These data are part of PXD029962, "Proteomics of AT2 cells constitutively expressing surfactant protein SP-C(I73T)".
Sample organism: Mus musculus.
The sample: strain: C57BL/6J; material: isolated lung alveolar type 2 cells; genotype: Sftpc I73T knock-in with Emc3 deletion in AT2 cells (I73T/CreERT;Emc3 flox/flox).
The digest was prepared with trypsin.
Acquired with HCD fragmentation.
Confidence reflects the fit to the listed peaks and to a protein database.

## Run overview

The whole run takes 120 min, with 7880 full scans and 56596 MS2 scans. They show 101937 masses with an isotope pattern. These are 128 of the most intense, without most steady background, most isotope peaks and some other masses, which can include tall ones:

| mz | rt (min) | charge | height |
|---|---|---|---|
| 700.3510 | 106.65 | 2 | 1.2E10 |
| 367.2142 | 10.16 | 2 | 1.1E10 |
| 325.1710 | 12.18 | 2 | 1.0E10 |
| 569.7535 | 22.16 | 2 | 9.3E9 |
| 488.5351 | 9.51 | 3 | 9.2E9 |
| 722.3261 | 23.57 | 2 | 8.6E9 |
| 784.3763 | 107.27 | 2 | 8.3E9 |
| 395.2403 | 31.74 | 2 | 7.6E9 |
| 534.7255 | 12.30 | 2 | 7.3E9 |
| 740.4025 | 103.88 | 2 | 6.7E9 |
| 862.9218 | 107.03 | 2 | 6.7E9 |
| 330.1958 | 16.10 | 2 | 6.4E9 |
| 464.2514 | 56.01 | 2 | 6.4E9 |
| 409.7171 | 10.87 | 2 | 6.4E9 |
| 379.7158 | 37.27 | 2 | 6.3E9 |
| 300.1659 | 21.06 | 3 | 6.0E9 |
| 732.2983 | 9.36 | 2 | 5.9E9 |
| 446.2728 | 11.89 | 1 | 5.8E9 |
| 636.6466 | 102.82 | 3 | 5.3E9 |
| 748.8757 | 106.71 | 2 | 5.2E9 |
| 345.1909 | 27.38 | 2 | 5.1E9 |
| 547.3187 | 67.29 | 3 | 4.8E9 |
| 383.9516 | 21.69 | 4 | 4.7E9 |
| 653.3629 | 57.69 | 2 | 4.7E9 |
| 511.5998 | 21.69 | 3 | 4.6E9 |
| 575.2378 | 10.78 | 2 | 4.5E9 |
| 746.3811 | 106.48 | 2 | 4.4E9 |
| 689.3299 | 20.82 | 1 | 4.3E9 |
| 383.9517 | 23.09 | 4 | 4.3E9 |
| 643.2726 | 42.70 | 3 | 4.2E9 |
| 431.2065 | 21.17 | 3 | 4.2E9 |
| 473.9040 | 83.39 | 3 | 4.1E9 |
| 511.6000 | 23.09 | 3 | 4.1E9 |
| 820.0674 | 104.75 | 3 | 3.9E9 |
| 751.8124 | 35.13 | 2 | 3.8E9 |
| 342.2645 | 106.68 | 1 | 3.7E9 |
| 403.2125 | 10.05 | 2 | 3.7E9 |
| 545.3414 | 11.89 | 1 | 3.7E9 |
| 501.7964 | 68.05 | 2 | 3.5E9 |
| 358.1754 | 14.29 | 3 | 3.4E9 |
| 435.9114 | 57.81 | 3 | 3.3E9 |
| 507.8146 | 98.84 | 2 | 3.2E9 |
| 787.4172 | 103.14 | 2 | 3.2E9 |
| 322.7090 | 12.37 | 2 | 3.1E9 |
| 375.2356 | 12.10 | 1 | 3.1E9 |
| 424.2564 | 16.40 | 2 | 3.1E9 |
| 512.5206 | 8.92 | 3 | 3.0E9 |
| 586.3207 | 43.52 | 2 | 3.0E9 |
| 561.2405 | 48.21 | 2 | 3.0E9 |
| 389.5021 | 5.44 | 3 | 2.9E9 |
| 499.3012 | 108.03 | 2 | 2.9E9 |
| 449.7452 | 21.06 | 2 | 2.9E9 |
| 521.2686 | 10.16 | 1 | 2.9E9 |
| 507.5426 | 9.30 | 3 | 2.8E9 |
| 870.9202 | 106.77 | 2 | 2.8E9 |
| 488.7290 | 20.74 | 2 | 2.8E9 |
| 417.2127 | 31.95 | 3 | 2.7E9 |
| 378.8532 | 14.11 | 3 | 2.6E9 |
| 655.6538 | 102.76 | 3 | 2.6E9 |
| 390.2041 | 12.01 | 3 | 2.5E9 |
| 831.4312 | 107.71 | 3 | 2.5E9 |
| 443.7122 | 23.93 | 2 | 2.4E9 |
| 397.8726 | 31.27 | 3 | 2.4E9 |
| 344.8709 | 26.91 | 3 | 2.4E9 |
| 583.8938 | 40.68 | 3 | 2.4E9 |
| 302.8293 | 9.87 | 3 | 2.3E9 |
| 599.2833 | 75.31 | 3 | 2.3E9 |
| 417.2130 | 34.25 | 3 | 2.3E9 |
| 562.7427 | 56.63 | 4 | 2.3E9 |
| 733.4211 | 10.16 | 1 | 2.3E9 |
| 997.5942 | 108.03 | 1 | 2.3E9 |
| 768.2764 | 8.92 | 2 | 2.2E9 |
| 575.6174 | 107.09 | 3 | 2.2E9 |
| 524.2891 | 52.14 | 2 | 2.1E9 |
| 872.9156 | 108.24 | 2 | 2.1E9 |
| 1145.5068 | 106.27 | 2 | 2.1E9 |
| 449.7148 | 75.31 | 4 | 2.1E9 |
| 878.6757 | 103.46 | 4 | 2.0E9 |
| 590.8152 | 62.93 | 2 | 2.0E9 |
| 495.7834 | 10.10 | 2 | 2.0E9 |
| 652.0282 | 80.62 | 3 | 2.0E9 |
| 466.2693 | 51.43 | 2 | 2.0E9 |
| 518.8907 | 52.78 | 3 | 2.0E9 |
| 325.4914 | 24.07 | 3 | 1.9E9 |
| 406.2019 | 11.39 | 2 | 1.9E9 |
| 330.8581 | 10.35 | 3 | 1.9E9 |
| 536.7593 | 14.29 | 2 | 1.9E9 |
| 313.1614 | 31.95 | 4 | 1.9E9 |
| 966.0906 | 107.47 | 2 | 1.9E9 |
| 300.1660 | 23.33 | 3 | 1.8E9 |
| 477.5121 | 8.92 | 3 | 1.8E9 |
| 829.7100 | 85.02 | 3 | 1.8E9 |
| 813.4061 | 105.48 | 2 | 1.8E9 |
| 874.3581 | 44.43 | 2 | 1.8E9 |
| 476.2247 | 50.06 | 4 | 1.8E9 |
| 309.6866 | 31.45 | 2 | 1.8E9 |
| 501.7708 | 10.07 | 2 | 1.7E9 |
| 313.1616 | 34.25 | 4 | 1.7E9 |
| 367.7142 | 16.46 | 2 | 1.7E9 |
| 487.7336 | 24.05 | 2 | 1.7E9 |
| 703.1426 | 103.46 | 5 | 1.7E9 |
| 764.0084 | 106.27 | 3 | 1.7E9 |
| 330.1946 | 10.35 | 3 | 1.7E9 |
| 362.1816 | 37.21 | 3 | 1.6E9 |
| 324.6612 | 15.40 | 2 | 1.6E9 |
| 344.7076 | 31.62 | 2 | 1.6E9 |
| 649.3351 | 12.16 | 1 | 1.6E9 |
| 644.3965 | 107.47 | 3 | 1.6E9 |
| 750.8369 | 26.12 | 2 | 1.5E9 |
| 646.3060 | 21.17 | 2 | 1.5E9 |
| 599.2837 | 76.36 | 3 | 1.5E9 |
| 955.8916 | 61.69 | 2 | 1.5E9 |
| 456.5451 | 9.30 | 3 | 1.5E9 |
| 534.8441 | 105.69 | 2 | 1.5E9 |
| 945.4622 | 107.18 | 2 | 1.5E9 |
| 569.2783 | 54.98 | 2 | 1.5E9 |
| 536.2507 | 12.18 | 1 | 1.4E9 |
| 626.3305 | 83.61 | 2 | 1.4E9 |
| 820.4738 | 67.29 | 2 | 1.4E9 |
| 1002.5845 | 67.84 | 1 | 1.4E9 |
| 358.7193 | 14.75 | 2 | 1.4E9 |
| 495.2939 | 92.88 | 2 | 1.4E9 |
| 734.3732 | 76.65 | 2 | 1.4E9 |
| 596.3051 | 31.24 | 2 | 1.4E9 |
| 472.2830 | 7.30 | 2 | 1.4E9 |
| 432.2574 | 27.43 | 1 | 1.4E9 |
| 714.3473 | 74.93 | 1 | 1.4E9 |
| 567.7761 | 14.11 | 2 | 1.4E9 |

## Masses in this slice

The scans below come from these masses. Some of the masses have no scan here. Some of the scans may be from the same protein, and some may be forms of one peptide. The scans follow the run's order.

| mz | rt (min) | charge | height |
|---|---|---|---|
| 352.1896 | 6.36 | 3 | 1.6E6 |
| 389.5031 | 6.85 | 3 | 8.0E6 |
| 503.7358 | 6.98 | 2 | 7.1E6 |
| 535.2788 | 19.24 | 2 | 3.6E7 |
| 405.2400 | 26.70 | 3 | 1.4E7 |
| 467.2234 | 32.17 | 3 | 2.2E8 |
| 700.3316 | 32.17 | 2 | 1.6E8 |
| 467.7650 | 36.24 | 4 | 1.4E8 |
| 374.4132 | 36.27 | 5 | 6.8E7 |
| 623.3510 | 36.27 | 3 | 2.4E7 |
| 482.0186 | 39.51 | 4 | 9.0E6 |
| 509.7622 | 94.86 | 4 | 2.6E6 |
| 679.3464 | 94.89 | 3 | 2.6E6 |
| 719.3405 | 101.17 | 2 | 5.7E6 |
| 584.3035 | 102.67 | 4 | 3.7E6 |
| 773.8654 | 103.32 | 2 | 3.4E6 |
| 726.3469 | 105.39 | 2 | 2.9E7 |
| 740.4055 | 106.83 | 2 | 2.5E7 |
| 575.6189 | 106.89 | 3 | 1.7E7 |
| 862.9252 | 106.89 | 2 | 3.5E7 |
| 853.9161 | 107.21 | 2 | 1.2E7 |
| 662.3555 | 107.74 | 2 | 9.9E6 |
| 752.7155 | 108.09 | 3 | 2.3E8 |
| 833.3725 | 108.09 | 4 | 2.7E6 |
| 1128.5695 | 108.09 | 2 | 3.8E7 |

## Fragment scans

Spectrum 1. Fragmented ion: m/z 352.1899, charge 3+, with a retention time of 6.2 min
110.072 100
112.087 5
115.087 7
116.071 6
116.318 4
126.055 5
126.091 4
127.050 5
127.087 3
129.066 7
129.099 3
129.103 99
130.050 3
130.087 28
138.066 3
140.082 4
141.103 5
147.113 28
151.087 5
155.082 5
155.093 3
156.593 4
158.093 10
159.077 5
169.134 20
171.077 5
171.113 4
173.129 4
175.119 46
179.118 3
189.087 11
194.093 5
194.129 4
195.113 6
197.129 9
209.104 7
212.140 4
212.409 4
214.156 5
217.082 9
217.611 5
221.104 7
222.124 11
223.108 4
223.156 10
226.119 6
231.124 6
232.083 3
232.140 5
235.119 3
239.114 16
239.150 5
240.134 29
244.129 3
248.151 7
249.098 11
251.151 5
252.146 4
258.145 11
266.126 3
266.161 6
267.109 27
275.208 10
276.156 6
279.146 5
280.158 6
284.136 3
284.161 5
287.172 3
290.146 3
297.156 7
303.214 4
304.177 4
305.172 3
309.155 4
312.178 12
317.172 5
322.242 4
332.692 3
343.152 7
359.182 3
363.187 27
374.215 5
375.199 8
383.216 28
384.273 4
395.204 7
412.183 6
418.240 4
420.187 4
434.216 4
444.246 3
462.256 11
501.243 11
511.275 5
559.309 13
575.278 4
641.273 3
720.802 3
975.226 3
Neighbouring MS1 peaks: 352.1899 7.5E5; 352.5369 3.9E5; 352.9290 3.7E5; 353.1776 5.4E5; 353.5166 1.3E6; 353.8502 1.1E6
Assignments:
147.113 → y1 +K
276.156 → y2 +E
363.187 → y3 +S
462.256 → y4 +V
559.309 → y5 +P
280.158 → y5++
267.109 → b2 +HE
395.204 → b3 +K
297.156 → b5++ +TP
129.103 → y1-H2O
130.087 → y1-NH3
258.145 → y2-H2O
444.246 → y4-H2O
249.098 → b2-H2O
239.114 → a2
284.161 → int(PVS)
110.072 → Imm-H
Potential peptides:
#1 HEKTPVSEK, probability 99%
Source protein: Albumin (ALB, P02769, Bos taurus), a common contaminant

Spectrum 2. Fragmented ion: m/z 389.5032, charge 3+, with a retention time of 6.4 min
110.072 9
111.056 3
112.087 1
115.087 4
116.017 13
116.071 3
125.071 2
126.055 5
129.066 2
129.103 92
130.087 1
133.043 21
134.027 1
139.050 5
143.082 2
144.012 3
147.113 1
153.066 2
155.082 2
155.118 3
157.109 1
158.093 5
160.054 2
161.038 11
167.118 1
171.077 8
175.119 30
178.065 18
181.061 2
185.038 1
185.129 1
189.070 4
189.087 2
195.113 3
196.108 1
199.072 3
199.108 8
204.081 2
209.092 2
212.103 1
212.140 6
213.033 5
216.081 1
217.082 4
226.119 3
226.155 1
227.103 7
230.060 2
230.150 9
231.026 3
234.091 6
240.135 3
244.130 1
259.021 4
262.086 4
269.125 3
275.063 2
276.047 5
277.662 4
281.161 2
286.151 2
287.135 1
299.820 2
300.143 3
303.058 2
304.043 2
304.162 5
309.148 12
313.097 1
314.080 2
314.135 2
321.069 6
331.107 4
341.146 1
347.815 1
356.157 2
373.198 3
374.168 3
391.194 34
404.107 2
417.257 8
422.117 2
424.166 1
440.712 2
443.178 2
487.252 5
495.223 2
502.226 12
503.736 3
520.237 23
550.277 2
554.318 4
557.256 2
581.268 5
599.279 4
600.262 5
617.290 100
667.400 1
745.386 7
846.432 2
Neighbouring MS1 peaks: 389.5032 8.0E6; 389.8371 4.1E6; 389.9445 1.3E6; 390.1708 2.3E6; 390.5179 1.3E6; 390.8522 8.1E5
Assignments:
175.119 → y1 +R
304.162 → y2 +E
391.194 → y3 +S
520.237 → y4 +E
617.290 → y5 +P
309.148 → y5++
745.386 → y6 +K
373.198 → y6++
846.432 → y7 +T
503.736 → y8++ +C(+57.02)
321.069 → b2 +C(+57.02)C(+57.02)
422.117 → b3 +T
157.109 → y1-H2O
158.093 → y1-NH3
286.151 → y2-H2O
287.135 → y2-NH3
374.168 → y3-NH3
502.226 → y4-H2O
599.279 → y5-H2O
600.262 → y5-NH3
300.143 → y5-H2O++
495.223 → y8-NH3++
303.058 → b2-H2O
404.107 → b3-H2O
133.043 → a1
189.087 → int(ES-CO)
199.072 → int(ES-H2O)
199.108 → int(PE-CO)
209.092 → int(PE-H2O)
212.140 → int(TK-H2O)
217.082 → int(ES)
226.155 → int(KP)
227.103 → int(PE)
230.150 → int(TK)
234.091 → int(C(+57.02)T-CO)
262.086 → int(C(+57.02)T)
314.135 → int(PES)
443.178 → int(PESE)
112.087 → Imm-R-NH3
Potential peptides:
#1 C(+57.02)C(+57.02)TKPESER, probability 99%
Source protein: Albumin (ALB, P02769, Bos taurus), a common contaminant

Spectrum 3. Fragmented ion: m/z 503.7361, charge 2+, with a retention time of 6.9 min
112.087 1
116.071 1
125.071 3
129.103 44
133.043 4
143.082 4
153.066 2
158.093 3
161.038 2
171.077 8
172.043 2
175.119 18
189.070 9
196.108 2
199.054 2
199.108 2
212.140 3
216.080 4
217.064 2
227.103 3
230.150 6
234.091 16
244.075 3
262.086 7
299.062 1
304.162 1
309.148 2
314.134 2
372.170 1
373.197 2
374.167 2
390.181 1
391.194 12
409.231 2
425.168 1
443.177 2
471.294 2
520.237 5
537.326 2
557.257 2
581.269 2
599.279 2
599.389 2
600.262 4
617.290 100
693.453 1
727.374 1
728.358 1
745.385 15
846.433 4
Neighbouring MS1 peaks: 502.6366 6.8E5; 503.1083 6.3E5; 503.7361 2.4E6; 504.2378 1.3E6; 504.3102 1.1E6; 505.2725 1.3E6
Relative to scan 2, this peptide measures about 160.03 Da lighter. The peaks in common include that scan's y2, y3, y4, y5, y5++, y6, y6++ and y7. Moved by the same mass: scan 2's b3 to 262.086 (b2 here).
Assignments:
175.119 → y1 +R
304.162 → y2 +E
391.194 → y3 +S
520.237 → y4 +E
617.290 → y5 +P
309.148 → y5++
745.385 → y6 +K
373.197 → y6++
846.433 → y7 +T
262.086 → b2 +C(+57.02)T
390.181 → b3 +K
158.093 → y1-NH3
374.167 → y3-NH3
599.279 → y5-H2O
600.262 → y5-NH3
727.374 → y6-H2O
728.358 → y6-NH3
244.075 → b2-H2O
372.170 → b3-H2O
133.043 → a1
234.091 → a2
199.108 → int(PE-CO)
212.140 → int(TK-H2O)
227.103 → int(PE)
230.150 → int(TK)
314.134 → int(PES)
443.177 → int(PESE)
112.087 → Imm-R-NH3
Potential peptides:
#1 C(+57.02)TKPESER, probability 99%
Source protein: Albumin (ALB, P02769, Bos taurus), a common contaminant

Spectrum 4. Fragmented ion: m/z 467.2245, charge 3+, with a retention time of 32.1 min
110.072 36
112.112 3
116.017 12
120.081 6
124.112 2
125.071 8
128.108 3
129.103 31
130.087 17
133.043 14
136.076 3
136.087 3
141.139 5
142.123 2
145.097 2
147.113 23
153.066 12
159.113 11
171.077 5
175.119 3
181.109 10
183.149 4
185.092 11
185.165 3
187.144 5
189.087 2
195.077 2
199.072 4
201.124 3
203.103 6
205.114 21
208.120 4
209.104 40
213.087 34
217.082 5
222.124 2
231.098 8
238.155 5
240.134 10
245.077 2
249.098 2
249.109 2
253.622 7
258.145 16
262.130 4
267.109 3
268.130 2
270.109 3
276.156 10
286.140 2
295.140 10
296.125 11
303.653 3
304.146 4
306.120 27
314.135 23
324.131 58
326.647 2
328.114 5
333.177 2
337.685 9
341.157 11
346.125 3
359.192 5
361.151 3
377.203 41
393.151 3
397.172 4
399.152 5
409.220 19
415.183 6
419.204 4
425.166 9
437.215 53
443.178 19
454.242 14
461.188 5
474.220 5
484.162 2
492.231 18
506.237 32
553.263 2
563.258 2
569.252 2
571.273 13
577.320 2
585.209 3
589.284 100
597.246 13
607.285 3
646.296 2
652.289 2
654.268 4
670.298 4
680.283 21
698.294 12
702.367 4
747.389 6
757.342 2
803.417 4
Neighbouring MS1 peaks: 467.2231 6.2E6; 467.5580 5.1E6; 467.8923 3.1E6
Assignments:
147.113 → y1 +K
276.156 → y2 +E
377.203 → y3 +T
492.231 → y4 +D
589.284 → y5 +P
702.367 → y6 +L
803.417 → y7 +T
209.104 → b2 +HA
324.131 → b3 +D
437.215 → b4 +I
597.246 → b5 +C(+57.02)
698.294 → b6 +T
129.103 → y1-H2O
130.087 → y1-NH3
258.145 → y2-H2O
359.192 → y3-H2O
474.220 → y4-H2O
571.273 → y5-H2O
286.140 → y5-H2O++
306.120 → b3-H2O
419.204 → b4-H2O
680.283 → b6-H2O
181.109 → a2
409.220 → a4
569.252 → a5
670.298 → a6
185.092 → int(PD-CO)
189.087 → int(DT-CO)
199.072 → int(DT-H2O)
203.103 → int(TE-CO)
213.087 → int(PD)
217.082 → int(DT)
231.098 → int(TE)
296.125 → int(PDT-H2O)
314.135 → int(PDT)
328.114 → int(DTE-H2O)
346.125 → int(DTE)
443.178 → int(PDTE)
110.072 → Imm-H
133.043 → Imm-C(cam)
Potential peptides:
#1 HADIC(+57.02)TLPDTEK, probability 99%
Source protein: Albumin (ALB, P02769, Bos taurus), a common contaminant

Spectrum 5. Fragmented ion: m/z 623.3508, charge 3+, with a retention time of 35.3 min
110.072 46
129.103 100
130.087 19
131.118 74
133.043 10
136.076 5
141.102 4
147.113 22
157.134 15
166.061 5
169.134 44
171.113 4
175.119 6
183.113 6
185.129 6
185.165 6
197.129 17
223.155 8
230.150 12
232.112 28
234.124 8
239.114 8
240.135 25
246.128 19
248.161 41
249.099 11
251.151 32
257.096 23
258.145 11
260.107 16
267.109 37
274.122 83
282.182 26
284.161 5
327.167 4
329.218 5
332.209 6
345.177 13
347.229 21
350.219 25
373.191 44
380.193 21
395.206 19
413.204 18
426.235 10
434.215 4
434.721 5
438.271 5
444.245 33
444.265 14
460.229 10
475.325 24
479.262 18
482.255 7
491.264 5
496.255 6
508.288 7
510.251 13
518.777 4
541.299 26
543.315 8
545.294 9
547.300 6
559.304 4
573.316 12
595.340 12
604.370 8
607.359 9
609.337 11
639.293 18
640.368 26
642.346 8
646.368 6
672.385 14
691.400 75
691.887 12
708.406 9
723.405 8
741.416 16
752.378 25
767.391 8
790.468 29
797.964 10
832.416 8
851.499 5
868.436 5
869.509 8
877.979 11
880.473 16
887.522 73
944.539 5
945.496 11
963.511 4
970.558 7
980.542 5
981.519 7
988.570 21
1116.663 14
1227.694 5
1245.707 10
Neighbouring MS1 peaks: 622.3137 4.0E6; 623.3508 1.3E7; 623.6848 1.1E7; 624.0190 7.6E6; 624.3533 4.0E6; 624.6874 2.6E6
Assignments:
147.113 → y1 +K
248.161 → y2 +T
347.229 → y3 +V
475.325 → y4 +K
604.370 → y5 +E
691.400 → y6 +S
790.468 → y7 +V
887.522 → y8 +P
444.265 → y8++
988.570 → y9 +T
1116.663 → y10 +K
1245.707 → y11 +E
691.887 → y12++ +H
797.964 → y14++ +VL
877.979 → y15++ +C(+57.02)
274.122 → b2 +LC(+57.02)
373.191 → b3 +V
752.378 → b6 +LHE
880.473 → b7 +K
981.519 → b8 +T
491.264 → b8++
129.103 → y1-H2O
130.087 → y1-NH3
230.150 → y2-H2O
329.218 → y3-H2O
869.509 → y8-H2O
970.558 → y9-H2O
1227.694 → y11-H2O
963.511 → b8-H2O
482.255 → b8-H2O++
246.128 → a2
169.134 → int(PV-CO)
197.129 → int(PV)
223.155 → int(LH-CO)
232.112 → int(C(+57.02)V-CO)
239.114 → int(HE-CO)
240.135 → int(EK-H2O)
249.099 → int(HE-H2O)
251.151 → int(LH)
258.145 → int(EK)
260.107 → int(C(+57.02)V)
267.109 → int(HE)
284.161 → int(PVS)
327.167 → int(SEK-H2O)
345.177 → int(SEK)
350.219 → int(VLH)
380.193 → int(LHE)
395.206 → int(HEK)
413.204 → int(PVSE)
444.245 → int(VSEK)
479.262 → int(VLHE)
496.255 → int(HEKT)
508.288 → int(LHEK)
510.251 → int(C(+57.02)VLH)
541.299 → int(PVSEK)
640.368 → int(PVSEKV)
110.072 → Imm-H
133.043 → Imm-C(cam)
Potential peptides:
#1 LC(+57.02)VLHEKTPVSEKVTK, probability 99%
Source protein: Albumin (ALB, P02769, Bos taurus), a common contaminant

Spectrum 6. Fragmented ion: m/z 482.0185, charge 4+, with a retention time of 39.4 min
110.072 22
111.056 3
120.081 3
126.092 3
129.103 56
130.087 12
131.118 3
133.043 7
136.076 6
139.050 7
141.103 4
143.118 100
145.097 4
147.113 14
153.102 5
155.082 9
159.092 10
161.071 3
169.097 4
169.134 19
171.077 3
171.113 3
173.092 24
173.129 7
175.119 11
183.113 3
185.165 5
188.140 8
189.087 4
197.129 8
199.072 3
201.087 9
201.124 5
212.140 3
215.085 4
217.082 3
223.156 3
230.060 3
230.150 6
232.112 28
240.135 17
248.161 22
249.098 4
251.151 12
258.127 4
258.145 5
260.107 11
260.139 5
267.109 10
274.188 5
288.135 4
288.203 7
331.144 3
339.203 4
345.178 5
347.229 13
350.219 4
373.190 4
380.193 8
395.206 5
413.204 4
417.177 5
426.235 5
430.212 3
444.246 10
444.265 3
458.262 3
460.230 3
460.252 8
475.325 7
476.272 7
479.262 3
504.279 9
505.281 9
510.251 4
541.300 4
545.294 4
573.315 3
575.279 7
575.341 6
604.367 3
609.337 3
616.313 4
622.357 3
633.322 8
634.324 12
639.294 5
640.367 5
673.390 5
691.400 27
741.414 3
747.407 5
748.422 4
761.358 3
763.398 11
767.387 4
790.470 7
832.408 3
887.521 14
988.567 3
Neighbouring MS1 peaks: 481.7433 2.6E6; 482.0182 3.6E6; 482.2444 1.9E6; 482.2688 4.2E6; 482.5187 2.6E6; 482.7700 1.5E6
Against scan 5, this peptide measures about 57.01 Da heavier. Recurring here: that scan's y3, y4, y5, y6, y7, y8, y8++ and y9. Moved by the same mass: that scan's b2 to 331.144, b3 to 430.212.
Assignments:
147.113 → y1 +K
248.161 → y2 +T
347.229 → y3 +V
475.325 → y4 +K
604.367 → y5 +E
691.400 → y6 +S
790.470 → y7 +V
887.521 → y8 +P
444.265 → y8++
988.567 → y9 +T
748.422 → y13++
171.113 → b1 +(+57.02)-L
331.144 → b2 +C(+57.02)
430.212 → b3 +V
129.103 → y1-H2O
130.087 → y1-NH3
230.150 → y2-H2O
673.390 → y6-H2O
143.118 → a1
345.178 → int(SEK)
350.219 → int(VLH)
373.190 → int(C(+57.02)VL)
380.193 → int(LHE)
395.206 → int(HEK)
413.204 → int(PVSE)
444.246 → int(VSEK)
458.262 → int(EKVT)
479.262 → int(VLHE)
510.251 → int(C(+57.02)VLH)
541.300 → int(PVSEK)
640.367 → int(PVSEKV)
110.072 → Imm-H
133.043 → Imm-C(cam)
Potential peptides:
#1 (+57.02)-LC(+57.02)VLHEKTPVSEKVTK, probability 90%
Source protein: Albumin (ALB, P02769, Bos taurus), a common contaminant

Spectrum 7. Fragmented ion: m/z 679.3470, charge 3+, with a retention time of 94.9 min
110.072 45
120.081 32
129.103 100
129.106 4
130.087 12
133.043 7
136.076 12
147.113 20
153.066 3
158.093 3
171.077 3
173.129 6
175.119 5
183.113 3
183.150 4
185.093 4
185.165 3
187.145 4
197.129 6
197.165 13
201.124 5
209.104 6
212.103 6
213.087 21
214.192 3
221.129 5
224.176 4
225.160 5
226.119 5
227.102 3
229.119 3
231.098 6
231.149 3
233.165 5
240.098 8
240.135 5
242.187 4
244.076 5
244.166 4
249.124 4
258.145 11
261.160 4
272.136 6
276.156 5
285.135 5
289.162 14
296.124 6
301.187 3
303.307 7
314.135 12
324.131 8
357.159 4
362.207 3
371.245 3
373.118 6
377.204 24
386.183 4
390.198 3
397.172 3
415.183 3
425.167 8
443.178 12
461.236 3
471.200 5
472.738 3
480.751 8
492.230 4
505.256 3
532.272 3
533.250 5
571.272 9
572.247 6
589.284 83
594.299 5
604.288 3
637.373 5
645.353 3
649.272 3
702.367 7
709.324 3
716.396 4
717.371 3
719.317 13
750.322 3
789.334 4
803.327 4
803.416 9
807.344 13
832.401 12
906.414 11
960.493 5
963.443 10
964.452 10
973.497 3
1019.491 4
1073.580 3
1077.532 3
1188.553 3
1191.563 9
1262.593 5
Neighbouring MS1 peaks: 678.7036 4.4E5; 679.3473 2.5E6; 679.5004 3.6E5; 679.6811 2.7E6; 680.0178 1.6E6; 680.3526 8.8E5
Relative to scan 4, this peptide measures about 636.37 Da heavier. Recurring here: scan 4's y1, y2, y3, y4, y5, y6 and y7. Shifted by that mass: scan 4's b3 to 960.493 (b8 here), b4 to 1073.580 (b9 here).
Assignments:
147.113 → y1 +K
276.156 → y2 +E
377.204 → y3 +T
492.230 → y4 +D
589.284 → y5 +P
702.367 → y6 +L
803.416 → y7 +T
963.443 → y8 +C(+57.02)
1191.563 → y10 +DI
1262.593 → y11 +A
242.187 → b2 +KL
637.373 → b5 +FTF
960.493 → b8 +HAD
480.751 → b8++
1073.580 → b9 +I
129.103 → y1-H2O
130.087 → y1-NH3
258.145 → y2-H2O
571.272 → y5-H2O
224.176 → b2-H2O
225.160 → b2-NH3
371.245 → b3-H2O
214.192 → a2
296.124 → int(PDT-H2O)
314.135 → int(PDT)
324.131 → int(HAD)
362.207 → int(LFT)
386.183 → int(TFH)
443.178 → int(PDTE)
471.200 → int(FHAD)
533.250 → int(FTFH)
110.072 → Imm-H
120.081 → Imm-F
133.043 → Imm-C(cam)
964.452 → y8 M+1
Potential peptides:
#1 KLFTFHADIC(+57.02)TLPDTEK, probability 99%
Source protein: Albumin (ALB, P02769, Bos taurus), a common contaminant

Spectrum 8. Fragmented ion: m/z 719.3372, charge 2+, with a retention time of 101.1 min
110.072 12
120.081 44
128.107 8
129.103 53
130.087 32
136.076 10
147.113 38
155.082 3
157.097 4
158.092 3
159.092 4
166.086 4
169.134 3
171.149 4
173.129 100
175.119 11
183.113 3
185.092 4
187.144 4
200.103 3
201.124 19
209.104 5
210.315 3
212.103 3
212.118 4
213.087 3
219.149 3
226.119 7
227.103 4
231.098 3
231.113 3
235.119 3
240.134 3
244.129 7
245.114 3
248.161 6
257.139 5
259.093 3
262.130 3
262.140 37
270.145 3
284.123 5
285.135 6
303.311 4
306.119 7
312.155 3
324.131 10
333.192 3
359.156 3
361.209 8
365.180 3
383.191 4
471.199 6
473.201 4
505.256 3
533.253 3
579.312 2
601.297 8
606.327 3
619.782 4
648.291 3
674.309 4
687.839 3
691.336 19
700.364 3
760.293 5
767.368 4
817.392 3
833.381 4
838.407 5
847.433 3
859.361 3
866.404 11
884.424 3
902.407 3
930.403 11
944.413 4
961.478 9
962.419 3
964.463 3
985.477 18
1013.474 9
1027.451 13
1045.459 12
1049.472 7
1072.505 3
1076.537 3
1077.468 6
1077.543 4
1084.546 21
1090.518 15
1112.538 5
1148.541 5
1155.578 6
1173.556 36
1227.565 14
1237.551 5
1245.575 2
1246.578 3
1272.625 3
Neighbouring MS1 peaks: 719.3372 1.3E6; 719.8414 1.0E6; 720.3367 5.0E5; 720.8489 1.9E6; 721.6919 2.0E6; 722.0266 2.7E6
Assignments: no ion series assigned
Potential peptides: not identified

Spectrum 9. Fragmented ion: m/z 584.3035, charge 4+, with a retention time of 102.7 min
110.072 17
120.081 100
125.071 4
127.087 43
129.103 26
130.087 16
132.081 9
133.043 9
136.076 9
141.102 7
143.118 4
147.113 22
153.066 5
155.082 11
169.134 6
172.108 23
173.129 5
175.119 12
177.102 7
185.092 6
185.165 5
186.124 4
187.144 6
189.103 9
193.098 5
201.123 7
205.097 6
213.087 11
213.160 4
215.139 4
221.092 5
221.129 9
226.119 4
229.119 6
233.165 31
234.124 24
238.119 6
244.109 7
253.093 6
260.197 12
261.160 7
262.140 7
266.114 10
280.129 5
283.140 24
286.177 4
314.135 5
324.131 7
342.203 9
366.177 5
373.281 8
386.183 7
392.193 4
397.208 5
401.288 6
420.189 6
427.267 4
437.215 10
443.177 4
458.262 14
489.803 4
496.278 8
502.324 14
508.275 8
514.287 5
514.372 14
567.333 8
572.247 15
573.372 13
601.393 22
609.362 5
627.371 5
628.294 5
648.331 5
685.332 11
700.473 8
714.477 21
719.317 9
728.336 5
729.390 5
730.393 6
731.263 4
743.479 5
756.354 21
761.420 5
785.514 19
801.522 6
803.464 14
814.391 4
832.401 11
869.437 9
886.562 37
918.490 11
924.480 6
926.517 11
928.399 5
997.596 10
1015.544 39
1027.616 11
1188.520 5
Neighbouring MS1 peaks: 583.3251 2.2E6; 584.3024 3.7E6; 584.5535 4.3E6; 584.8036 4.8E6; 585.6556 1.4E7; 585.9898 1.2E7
Assignments:
147.113 → y1 +K
260.197 → y2 +I
573.372 → y4 +K(+57.02)Q
803.464 → y6 +TE
918.490 → y7 +D
1015.544 → y8 +P
508.275 → y8++
261.160 → b2 +LF
832.401 → b7
129.103 → y1-H2O
130.087 → y1-NH3
814.391 → b7-H2O
233.165 → a2
314.135 → int(PDT)
324.131 → int(HAD)
386.183 → int(TFH)
427.267 → int(K(+57.02)QI)
437.215 → int(HADI)
443.177 → int(PDTE)
628.294 → int(PDTEK(+57.02))
756.354 → int(PDTEK(+57.02)Q)
110.072 → Imm-H
120.081 → Imm-F
133.043 → Imm-C(cam)
Potential peptides:
#1 LFTFHADIC(+57.02)TLPDTEK(+57.02)QIK, probability 35%
#2 something unlisted, probability 65%
Source protein: Albumin (ALB, P02769, Bos taurus), a common contaminant, if the peptide is right

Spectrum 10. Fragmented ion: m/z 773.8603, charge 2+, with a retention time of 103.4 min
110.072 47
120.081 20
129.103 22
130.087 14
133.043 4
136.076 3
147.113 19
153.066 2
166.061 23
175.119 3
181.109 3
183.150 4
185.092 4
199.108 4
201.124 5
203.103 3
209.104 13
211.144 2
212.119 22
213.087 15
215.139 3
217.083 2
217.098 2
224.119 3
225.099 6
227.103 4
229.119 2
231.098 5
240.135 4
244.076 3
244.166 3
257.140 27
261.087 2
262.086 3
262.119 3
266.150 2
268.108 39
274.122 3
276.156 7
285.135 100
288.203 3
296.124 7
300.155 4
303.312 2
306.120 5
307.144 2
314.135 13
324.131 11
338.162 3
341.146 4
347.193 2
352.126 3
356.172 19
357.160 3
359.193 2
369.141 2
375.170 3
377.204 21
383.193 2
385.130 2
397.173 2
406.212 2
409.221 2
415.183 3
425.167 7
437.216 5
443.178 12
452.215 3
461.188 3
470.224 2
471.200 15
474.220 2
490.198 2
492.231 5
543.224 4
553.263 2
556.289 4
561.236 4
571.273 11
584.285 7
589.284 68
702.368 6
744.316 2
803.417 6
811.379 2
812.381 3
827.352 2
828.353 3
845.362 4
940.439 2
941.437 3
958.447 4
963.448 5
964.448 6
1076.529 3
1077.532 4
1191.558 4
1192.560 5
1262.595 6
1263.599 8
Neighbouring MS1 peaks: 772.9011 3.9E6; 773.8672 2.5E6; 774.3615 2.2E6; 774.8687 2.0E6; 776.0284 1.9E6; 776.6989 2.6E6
Compared with scan 4, this peptide measures about 147.05 Da heavier. Recurring here: that scan's y1, y2, y3, y4, y5, y6 and y7. Shifted by that mass: that scan's b5 to 744.316 (b6 here), b6 to 845.362 (b7 here).
Assignments:
147.113 → y1 +K
276.156 → y2 +E
377.204 → y3 +T
492.231 → y4 +D
589.284 → y5 +P
702.368 → y6 +L
803.417 → y7 +T
963.448 → y8 +C(+57.02)
1076.529 → y9 +I
1191.558 → y10 +D
1262.595 → y11 +A
285.135 → b2 +FH
356.172 → b3 +A
471.200 → b4 +D
584.285 → b5 +I
744.316 → b6 +C(+57.02)
845.362 → b7 +T
958.447 → b8 +L
129.103 → y1-H2O
130.087 → y1-NH3
359.193 → y3-H2O
474.220 → y4-H2O
571.273 → y5-H2O
338.162 → b3-H2O
827.352 → b7-H2O
940.439 → b8-H2O
257.140 → a2
556.289 → a5
181.109 → int(HA-CO)
183.150 → int(LP-CO)
185.092 → int(PD-CO)
201.124 → int(DI-CO)
203.103 → int(TE-CO)
209.104 → int(HA)
211.144 → int(LP)
213.087 → int(PD)
215.139 → int(TL)
217.083 → int(DT)
229.119 → int(DI)
231.098 → int(TE)
244.076 → int(C(+57.02)T-H2O)
262.086 → int(C(+57.02)T)
274.122 → int(IC(+57.02))
296.124 → int(PDT-H2O)
300.155 → int(ADI)
314.135 → int(PDT)
324.131 → int(HAD)
357.160 → int(IC(+57.02)T-H2O)
375.170 → int(IC(+57.02)T)
437.216 → int(HADI)
443.178 → int(PDTE)
490.198 → int(DIC(+57.02)T)
110.072 → Imm-H
120.081 → Imm-F
133.043 → Imm-C(cam)
964.448 → y8 M+1
1077.532 → y9 M+1
1192.560 → y10 M+1
1263.599 → y11 M+1
Potential peptides:
#1 FHADIC(+57.02)TLPDTEK, probability 90%
Source protein: Albumin (ALB, P02769, Bos taurus), a common contaminant

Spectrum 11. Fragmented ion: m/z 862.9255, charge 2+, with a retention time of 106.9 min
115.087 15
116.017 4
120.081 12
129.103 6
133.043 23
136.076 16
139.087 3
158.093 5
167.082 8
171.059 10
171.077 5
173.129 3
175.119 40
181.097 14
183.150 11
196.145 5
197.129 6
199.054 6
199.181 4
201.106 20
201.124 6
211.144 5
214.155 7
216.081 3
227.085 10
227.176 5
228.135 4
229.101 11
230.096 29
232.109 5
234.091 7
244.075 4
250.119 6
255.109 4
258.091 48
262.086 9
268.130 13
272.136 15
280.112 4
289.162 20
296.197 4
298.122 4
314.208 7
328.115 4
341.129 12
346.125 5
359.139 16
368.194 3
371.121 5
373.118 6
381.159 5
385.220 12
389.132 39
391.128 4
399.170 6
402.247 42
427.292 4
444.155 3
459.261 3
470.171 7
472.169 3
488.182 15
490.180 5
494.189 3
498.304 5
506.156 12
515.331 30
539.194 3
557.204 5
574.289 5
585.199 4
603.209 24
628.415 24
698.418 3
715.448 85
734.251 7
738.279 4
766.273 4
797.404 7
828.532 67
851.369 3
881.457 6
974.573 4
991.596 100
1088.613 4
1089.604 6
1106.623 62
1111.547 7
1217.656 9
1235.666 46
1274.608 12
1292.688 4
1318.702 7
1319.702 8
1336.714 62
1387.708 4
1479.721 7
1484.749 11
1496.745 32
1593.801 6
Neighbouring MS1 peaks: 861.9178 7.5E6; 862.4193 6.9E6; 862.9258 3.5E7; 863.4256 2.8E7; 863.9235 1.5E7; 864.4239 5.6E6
Assignments:
175.119 → y1 +R
289.162 → y2 +N
402.247 → y3 +L
515.331 → y4 +I
628.415 → y5 +L
715.448 → y6 +S
828.532 → y7 +L
991.596 → y8 +Y
1106.623 → y9 +D
1235.666 → y10 +E
1336.714 → y11 +T
1496.745 → y12 +C(+57.02)
1593.801 → y13 +P
797.404 → y13++
229.101 → b2 +MP
389.132 → b3 +C(+57.02)
490.180 → b4 +T
734.251 → b6 +ED
158.093 → y1-NH3
272.136 → y2-NH3
385.220 → y3-NH3
498.304 → y4-NH3
698.418 → y6-NH3
974.573 → y8-NH3
1088.613 → y9-H2O
1089.604 → y9-NH3
1217.656 → y10-H2O
1318.702 → y11-H2O
1479.721 → y12-NH3
371.121 → b3-H2O
472.169 → b4-H2O
201.106 → a2
173.129 → int(LS-CO)
199.181 → int(LI-CO)
201.124 → int(LS)
227.176 → int(LI)
228.135 → int(LN)
230.096 → int(PC(+57.02)-CO)
234.091 → int(C(+57.02)T-CO)
244.075 → int(C(+57.02)T-H2O)
258.091 → int(PC(+57.02))
262.086 → int(C(+57.02)T)
296.197 → int(LSL-H2O)
314.208 → int(LSL)
328.115 → int(TED-H2O)
341.129 → int(PC(+57.02)T-H2O)
346.125 → int(TED)
359.139 → int(PC(+57.02)T)
373.118 → int(C(+57.02)TE-H2O)
391.128 → int(C(+57.02)TE)
427.292 → int(LSLI)
488.182 → int(PC(+57.02)TE)
506.156 → int(C(+57.02)TED)
603.209 → int(PC(+57.02)TED)
766.273 → int(PC(+57.02)TEDY)
133.043 → Imm-C(cam)
136.076 → Imm-Y
1319.702 → y11-H2O M+1
Potential peptides:
#1 MPC(+57.02)TEDYLSLILNR, probability 99%
Source protein: Albumin (ALB, P02769, Bos taurus), a common contaminant

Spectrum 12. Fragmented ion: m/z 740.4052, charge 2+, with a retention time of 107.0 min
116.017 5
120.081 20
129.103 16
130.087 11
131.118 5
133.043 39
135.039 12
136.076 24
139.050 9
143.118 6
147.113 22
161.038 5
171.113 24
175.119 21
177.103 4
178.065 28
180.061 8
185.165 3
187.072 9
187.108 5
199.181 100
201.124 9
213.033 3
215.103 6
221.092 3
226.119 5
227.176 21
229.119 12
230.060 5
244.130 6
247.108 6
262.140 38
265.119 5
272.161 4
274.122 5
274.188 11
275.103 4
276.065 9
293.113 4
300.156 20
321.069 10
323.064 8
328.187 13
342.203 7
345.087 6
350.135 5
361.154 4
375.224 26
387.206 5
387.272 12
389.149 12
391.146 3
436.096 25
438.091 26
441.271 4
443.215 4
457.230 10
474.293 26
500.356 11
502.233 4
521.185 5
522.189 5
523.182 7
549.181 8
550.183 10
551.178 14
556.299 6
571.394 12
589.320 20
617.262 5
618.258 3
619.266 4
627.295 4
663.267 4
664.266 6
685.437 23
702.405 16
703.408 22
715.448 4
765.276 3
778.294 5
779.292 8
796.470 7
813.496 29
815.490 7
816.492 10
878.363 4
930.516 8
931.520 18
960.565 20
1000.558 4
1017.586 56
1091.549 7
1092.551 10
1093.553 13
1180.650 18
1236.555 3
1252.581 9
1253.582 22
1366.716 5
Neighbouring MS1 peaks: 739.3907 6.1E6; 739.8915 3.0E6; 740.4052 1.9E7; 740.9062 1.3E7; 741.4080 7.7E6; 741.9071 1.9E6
Assignments:
175.119 → y1 +R
274.188 → y2 +V
387.272 → y3 +L
500.356 → y4 +I
571.394 → y5 +A
685.437 → y6 +N
813.496 → y7 +Q
960.565 → y8 +F
1017.586 → y9 +G
1180.650 → y10 +Y
1366.716 → y12 +GE
171.113 → b2 +LG
300.156 → b3 +E
796.470 → y7-NH3
1000.558 → y9-NH3
502.233 → b5-H2O
143.118 → a2
272.161 → a3
350.135 → int(GEY)
120.081 → Imm-F
136.076 → Imm-Y
Potential peptides:
#1 LGEYGFQNAILVR, probability 50%
#2 LGEYGFQNALIVR, probability 50%
Source protein: Albumin (ALB, P02769, Bos taurus), a common contaminant

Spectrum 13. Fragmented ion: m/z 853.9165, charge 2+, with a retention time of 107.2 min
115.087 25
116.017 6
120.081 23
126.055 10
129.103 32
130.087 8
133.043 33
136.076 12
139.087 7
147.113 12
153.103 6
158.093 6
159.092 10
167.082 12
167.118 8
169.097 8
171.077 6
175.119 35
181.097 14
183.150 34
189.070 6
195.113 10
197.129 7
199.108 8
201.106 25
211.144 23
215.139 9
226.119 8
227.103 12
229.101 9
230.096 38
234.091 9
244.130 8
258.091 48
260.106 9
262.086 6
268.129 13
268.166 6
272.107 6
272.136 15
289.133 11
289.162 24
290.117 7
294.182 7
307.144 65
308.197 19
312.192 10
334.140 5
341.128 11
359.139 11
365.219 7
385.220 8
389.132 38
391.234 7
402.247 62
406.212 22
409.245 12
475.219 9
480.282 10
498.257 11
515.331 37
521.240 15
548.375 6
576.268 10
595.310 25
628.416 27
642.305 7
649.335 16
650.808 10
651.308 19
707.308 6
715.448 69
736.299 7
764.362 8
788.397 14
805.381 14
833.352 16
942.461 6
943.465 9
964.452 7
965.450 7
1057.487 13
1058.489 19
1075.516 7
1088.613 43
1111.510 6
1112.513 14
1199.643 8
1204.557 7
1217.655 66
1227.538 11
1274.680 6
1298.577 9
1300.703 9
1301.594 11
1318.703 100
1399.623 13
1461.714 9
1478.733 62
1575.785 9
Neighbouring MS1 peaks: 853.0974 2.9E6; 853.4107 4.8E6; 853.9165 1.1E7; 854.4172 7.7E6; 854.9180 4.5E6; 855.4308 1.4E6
Against scan 11, this peptide measures about 18.02 Da lighter. Shared peaks include scan 11's b2, b3, y1, y2, y3, y4, y5 and y6. Moved by the same mass: scan 11's y9 to 1088.613, y10 to 1217.655, y11 to 1318.703, y12 to 1478.733, y13 to 1575.785.
Assignments:
175.119 → y1 +R
289.162 → y2 +N
402.247 → y3 +L
515.331 → y4 +I
628.416 → y5 +L
715.448 → y6 +S
1088.613 → y9 +D(-18.01)YL
1217.655 → y10 +E
1318.703 → y11 +T
1478.733 → y12 +C(+57.02)
1575.785 → y13 +P
788.397 → y13++
229.101 → b2 +MP
389.132 → b3 +C(+57.02)
158.093 → y1-NH3
272.136 → y2-NH3
385.220 → y3-NH3
1199.643 → y10-H2O
1300.703 → y11-H2O
1461.714 → y12-NH3
201.106 → a2
230.096 → int(PC(+57.02)-CO)
234.091 → int(C(+57.02)T-CO)
258.091 → int(PC(+57.02))
262.086 → int(C(+57.02)T)
341.128 → int(PC(+57.02)T-H2O)
359.139 → int(PC(+57.02)T)
133.043 → Imm-C(cam)
136.076 → Imm-Y
Potential peptides:
#1 MPC(+57.02)TED(-18.01)YLSLILNR, probability 85%
#2 something unlisted, probability 15%
Source protein: Albumin (ALB, P02769, Bos taurus), a common contaminant

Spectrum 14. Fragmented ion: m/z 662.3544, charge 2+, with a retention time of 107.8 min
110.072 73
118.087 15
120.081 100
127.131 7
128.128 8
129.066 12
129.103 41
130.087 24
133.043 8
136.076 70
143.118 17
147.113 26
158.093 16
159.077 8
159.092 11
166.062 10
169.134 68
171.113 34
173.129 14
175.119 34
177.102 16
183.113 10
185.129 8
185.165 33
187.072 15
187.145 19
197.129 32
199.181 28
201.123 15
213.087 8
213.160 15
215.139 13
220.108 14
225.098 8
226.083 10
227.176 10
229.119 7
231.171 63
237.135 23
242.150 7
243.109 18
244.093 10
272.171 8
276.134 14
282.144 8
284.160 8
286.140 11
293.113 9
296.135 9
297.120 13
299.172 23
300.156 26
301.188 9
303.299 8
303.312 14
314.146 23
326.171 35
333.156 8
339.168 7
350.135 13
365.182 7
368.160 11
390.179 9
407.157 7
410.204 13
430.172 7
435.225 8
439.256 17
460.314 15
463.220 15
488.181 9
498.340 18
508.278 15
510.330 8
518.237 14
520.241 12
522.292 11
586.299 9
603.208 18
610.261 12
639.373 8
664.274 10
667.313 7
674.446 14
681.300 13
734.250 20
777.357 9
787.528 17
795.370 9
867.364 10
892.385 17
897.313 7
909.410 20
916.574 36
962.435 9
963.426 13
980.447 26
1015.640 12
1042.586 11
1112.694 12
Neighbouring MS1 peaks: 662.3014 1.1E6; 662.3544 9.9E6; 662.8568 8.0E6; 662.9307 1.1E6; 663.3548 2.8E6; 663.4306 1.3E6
Assignments:
118.087 → y1 +V
231.171 → y2 +L
171.113 → b2 +LG
300.156 → b3 +E
463.220 → b4 +Y
520.241 → b5 +G
667.313 → b6 +F
795.370 → b7 +Q
909.410 → b8 +N
980.447 → b9 +A
213.160 → y2-H2O
282.144 → b3-H2O
777.357 → b7-H2O
892.385 → b8-NH3
962.435 → b9-H2O
963.426 → b9-NH3
143.118 → a2
435.225 → a4
299.172 → int(NAI)
314.146 → int(QNA)
333.156 → int(GFQ)
350.135 → int(GEY)
368.160 → int(YGF)
390.179 → int(FQN)
407.157 → int(GEYG)
120.081 → Imm-F
136.076 → Imm-Y
Potential peptides:
#1 LGEYGFQNAILV, probability 50%
#2 LGEYGFQNALIV, probability 50%
Source protein: Albumin (ALB, P02769, Bos taurus), a common contaminant

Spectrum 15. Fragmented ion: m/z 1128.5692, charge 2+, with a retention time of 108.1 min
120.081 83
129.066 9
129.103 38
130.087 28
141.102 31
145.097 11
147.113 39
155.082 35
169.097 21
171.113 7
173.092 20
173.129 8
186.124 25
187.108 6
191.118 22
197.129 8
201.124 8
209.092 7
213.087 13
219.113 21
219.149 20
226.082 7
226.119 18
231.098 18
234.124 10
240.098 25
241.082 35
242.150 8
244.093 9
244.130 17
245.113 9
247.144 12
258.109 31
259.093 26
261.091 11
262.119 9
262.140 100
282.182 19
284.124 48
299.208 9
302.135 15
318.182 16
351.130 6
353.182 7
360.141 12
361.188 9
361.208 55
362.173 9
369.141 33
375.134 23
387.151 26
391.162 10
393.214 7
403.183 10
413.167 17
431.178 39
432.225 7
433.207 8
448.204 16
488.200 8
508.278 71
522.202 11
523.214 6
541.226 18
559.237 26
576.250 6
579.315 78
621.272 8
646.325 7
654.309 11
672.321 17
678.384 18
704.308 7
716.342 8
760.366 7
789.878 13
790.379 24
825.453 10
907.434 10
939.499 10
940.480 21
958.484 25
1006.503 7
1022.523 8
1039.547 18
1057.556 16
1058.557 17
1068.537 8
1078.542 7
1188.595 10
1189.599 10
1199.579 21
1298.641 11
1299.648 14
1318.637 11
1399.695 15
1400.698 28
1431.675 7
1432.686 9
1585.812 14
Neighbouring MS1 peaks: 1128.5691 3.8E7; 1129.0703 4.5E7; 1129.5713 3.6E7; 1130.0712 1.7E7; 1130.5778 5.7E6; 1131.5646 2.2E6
Assignments:
147.113 → y1 +K
262.140 → y2 +D
361.208 → y3 +V
508.278 → y4 +F
579.315 → y5 +A
678.384 → y6 +V
825.453 → y7 +F
939.499 → y8 +N
1068.537 → y9 +E
1199.579 → y10 +M
1298.641 → y11 +V
1399.695 → y12 +T
173.092 → b2 +AT
302.135 → b3 +E
431.178 → b4 +E
559.237 → b5 +Q
672.321 → b6 +L
958.484 → b8 +K(+57.02)T
1057.556 → b9 +V
1188.595 → b10 +M
1431.675 → b12 +EN
716.342 → b12++
789.878 → b13++ +F
129.103 → y1-H2O
130.087 → y1-NH3
244.130 → y2-H2O
245.113 → y2-NH3
155.082 → b2-H2O
284.124 → b3-H2O
413.167 → b4-H2O
541.226 → b5-H2O
654.309 → b6-H2O
940.480 → b8-H2O
1039.547 → b9-H2O
145.097 → a2
403.183 → a4
171.113 → int(VA)
173.129 → int(TV-CO)
191.118 → int(AF-CO)
201.124 → int(TV)
213.087 → int(TE-H2O)
219.113 → int(AF)
219.149 → int(FV-CO)
226.082 → int(EN-H2O)
231.098 → int(TE)
234.124 → int(NF-CO)
240.098 → int(EQ-H2O)
241.082 → int(EE-H2O)
242.150 → int(QL)
244.093 → int(EN)
247.144 → int(FV)
258.109 → int(EQ)
259.093 → int(EE)
261.091 → int(ME)
262.119 → int(NF)
299.208 → int(LK(+57.02))
318.182 → int(FVA)
360.141 → int(TEE)
361.188 → int(NFV)
362.173 → int(FVD)
369.141 → int(EEQ-H2O)
375.134 → int(MEN)
387.151 → int(EEQ)
391.162 → int(ENF)
432.225 → int(NFVA)
433.207 → int(AFVD)
488.200 → int(TEEQ)
522.202 → int(MENF)
120.081 → Imm-F
790.379 → b13++ M+1
1058.557 → b9 M+1
1189.599 → b10 M+1
1299.648 → y11 M+1
1432.686 → b12 M+1
Potential peptides:
#1 ATEEQLK(+57.02)TVMENFVAFVDK, probability 90%
Source protein: Albumin (ALB, P02769, Bos taurus), a common contaminant

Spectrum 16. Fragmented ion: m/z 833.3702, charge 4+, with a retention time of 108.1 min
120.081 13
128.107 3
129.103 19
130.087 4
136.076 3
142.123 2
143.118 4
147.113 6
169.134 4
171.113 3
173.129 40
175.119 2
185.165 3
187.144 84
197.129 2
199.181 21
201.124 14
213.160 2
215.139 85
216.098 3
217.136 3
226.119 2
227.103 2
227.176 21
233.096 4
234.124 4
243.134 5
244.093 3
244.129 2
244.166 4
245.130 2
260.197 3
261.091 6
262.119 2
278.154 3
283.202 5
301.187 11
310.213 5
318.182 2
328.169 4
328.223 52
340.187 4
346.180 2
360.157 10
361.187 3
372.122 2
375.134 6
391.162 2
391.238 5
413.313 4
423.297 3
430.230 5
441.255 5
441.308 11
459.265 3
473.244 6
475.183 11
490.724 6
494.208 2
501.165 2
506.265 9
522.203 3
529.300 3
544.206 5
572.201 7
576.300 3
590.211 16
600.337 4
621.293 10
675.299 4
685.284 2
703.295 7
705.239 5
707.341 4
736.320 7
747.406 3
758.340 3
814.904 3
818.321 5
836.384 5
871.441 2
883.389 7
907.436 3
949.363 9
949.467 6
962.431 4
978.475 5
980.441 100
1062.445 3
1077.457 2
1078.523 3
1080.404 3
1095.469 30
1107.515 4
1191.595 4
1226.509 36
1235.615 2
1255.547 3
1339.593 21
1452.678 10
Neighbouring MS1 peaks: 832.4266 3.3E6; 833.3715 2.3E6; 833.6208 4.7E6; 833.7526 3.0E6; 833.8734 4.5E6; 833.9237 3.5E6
Assignments:
147.113 → y1 +K
244.166 → y2 +P
301.187 → y3 +G
430.230 → y4 +E
529.300 → y5 +V
600.337 → y6 +A
747.406 → y7 +F
907.436 → y8 +C(+57.02)
978.475 → y9 +A
1107.515 → y10 +E
1235.615 → y11 +K
1255.547 → y22++
201.124 → b2 +TV
129.103 → y1-H2O
130.087 → y1-NH3
173.129 → a2
120.081 → Imm-F
Potential peptides:
#1 TVMENFVAFVDKC(+57.02)C(+57.02)AADDKEAC(+57.02)FAVEGPK with a sodium ion in place of a proton (+21.982 Da) (unlocalised), probability 40%
#2 something unlisted, probability 60%
Source protein: Albumin (ALB, P02769, Bos taurus), a common contaminant, if the peptide is right

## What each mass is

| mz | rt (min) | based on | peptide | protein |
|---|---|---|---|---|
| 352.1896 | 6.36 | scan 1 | HEKTPVSEK | ALB of Bos taurus, a contaminant |
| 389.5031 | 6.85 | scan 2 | C(+57.02)C(+57.02)TKPESER | ALB of Bos taurus, a contaminant |
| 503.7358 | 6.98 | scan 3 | C(+57.02)TKPESER | ALB of Bos taurus, a contaminant |
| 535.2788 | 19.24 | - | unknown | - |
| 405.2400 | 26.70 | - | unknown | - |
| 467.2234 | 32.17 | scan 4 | HADIC(+57.02)TLPDTEK | ALB of Bos taurus, a contaminant |
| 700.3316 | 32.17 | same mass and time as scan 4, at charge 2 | HADIC(+57.02)TLPDTEK | ALB of Bos taurus, a contaminant |
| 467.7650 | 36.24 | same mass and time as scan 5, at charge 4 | LC(+57.02)VLHEKTPVSEKVTK | ALB of Bos taurus, a contaminant |
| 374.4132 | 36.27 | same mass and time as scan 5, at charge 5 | LC(+57.02)VLHEKTPVSEKVTK | ALB of Bos taurus, a contaminant |
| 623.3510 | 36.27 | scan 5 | LC(+57.02)VLHEKTPVSEKVTK | ALB of Bos taurus, a contaminant |
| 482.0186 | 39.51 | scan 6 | (+57.02)-LC(+57.02)VLHEKTPVSEKVTK | ALB of Bos taurus, a contaminant |
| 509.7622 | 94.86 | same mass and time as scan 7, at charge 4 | KLFTFHADIC(+57.02)TLPDTEK | ALB of Bos taurus, a contaminant |
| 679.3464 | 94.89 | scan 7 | KLFTFHADIC(+57.02)TLPDTEK | ALB of Bos taurus, a contaminant |
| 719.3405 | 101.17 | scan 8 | unknown | - |
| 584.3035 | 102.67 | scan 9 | LFTFHADIC(+57.02)TLPDTEK(+57.02)QIK (only a guess) | ALB of Bos taurus, a contaminant, if the peptide is right |
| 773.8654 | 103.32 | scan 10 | FHADIC(+57.02)TLPDTEK | ALB of Bos taurus, a contaminant |
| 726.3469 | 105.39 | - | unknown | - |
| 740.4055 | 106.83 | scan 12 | LGEYGFQNAILVR (I or L uncertain) | ALB of Bos taurus, a contaminant |
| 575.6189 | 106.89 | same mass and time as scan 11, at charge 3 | MPC(+57.02)TEDYLSLILNR | ALB of Bos taurus, a contaminant |
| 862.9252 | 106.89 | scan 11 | MPC(+57.02)TEDYLSLILNR | ALB of Bos taurus, a contaminant |
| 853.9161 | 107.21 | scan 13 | MPC(+57.02)TED(-18.01)YLSLILNR | ALB of Bos taurus, a contaminant |
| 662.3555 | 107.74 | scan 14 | LGEYGFQNAILV (I or L uncertain) | ALB of Bos taurus, a contaminant |
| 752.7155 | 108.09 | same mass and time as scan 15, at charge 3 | ATEEQLK(+57.02)TVMENFVAFVDK | ALB of Bos taurus, a contaminant |
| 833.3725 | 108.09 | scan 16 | TVMENFVAFVDKC(+57.02)C(+57.02)AADDKEAC(+57.02)FAVEGPK, carrying a sodium ion in place of a proton (+21.982 Da) at an undetermined site (only a guess) | ALB of Bos taurus, a contaminant, if the peptide is right |
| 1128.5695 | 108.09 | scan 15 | ATEEQLK(+57.02)TVMENFVAFVDK | ALB of Bos taurus, a contaminant |

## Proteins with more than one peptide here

- Scans 1, 2, 3, 4, 5, 6, 7, 10, 11, 12, 13, 14 and 15: 11 peptides of Albumin (ALB, P02769, Bos taurus), a common contaminant. These scans cover residues 421-433, 460-498, 528-544 and 562-580 of its 607 residues. Scans 9 and 16 may belong here too.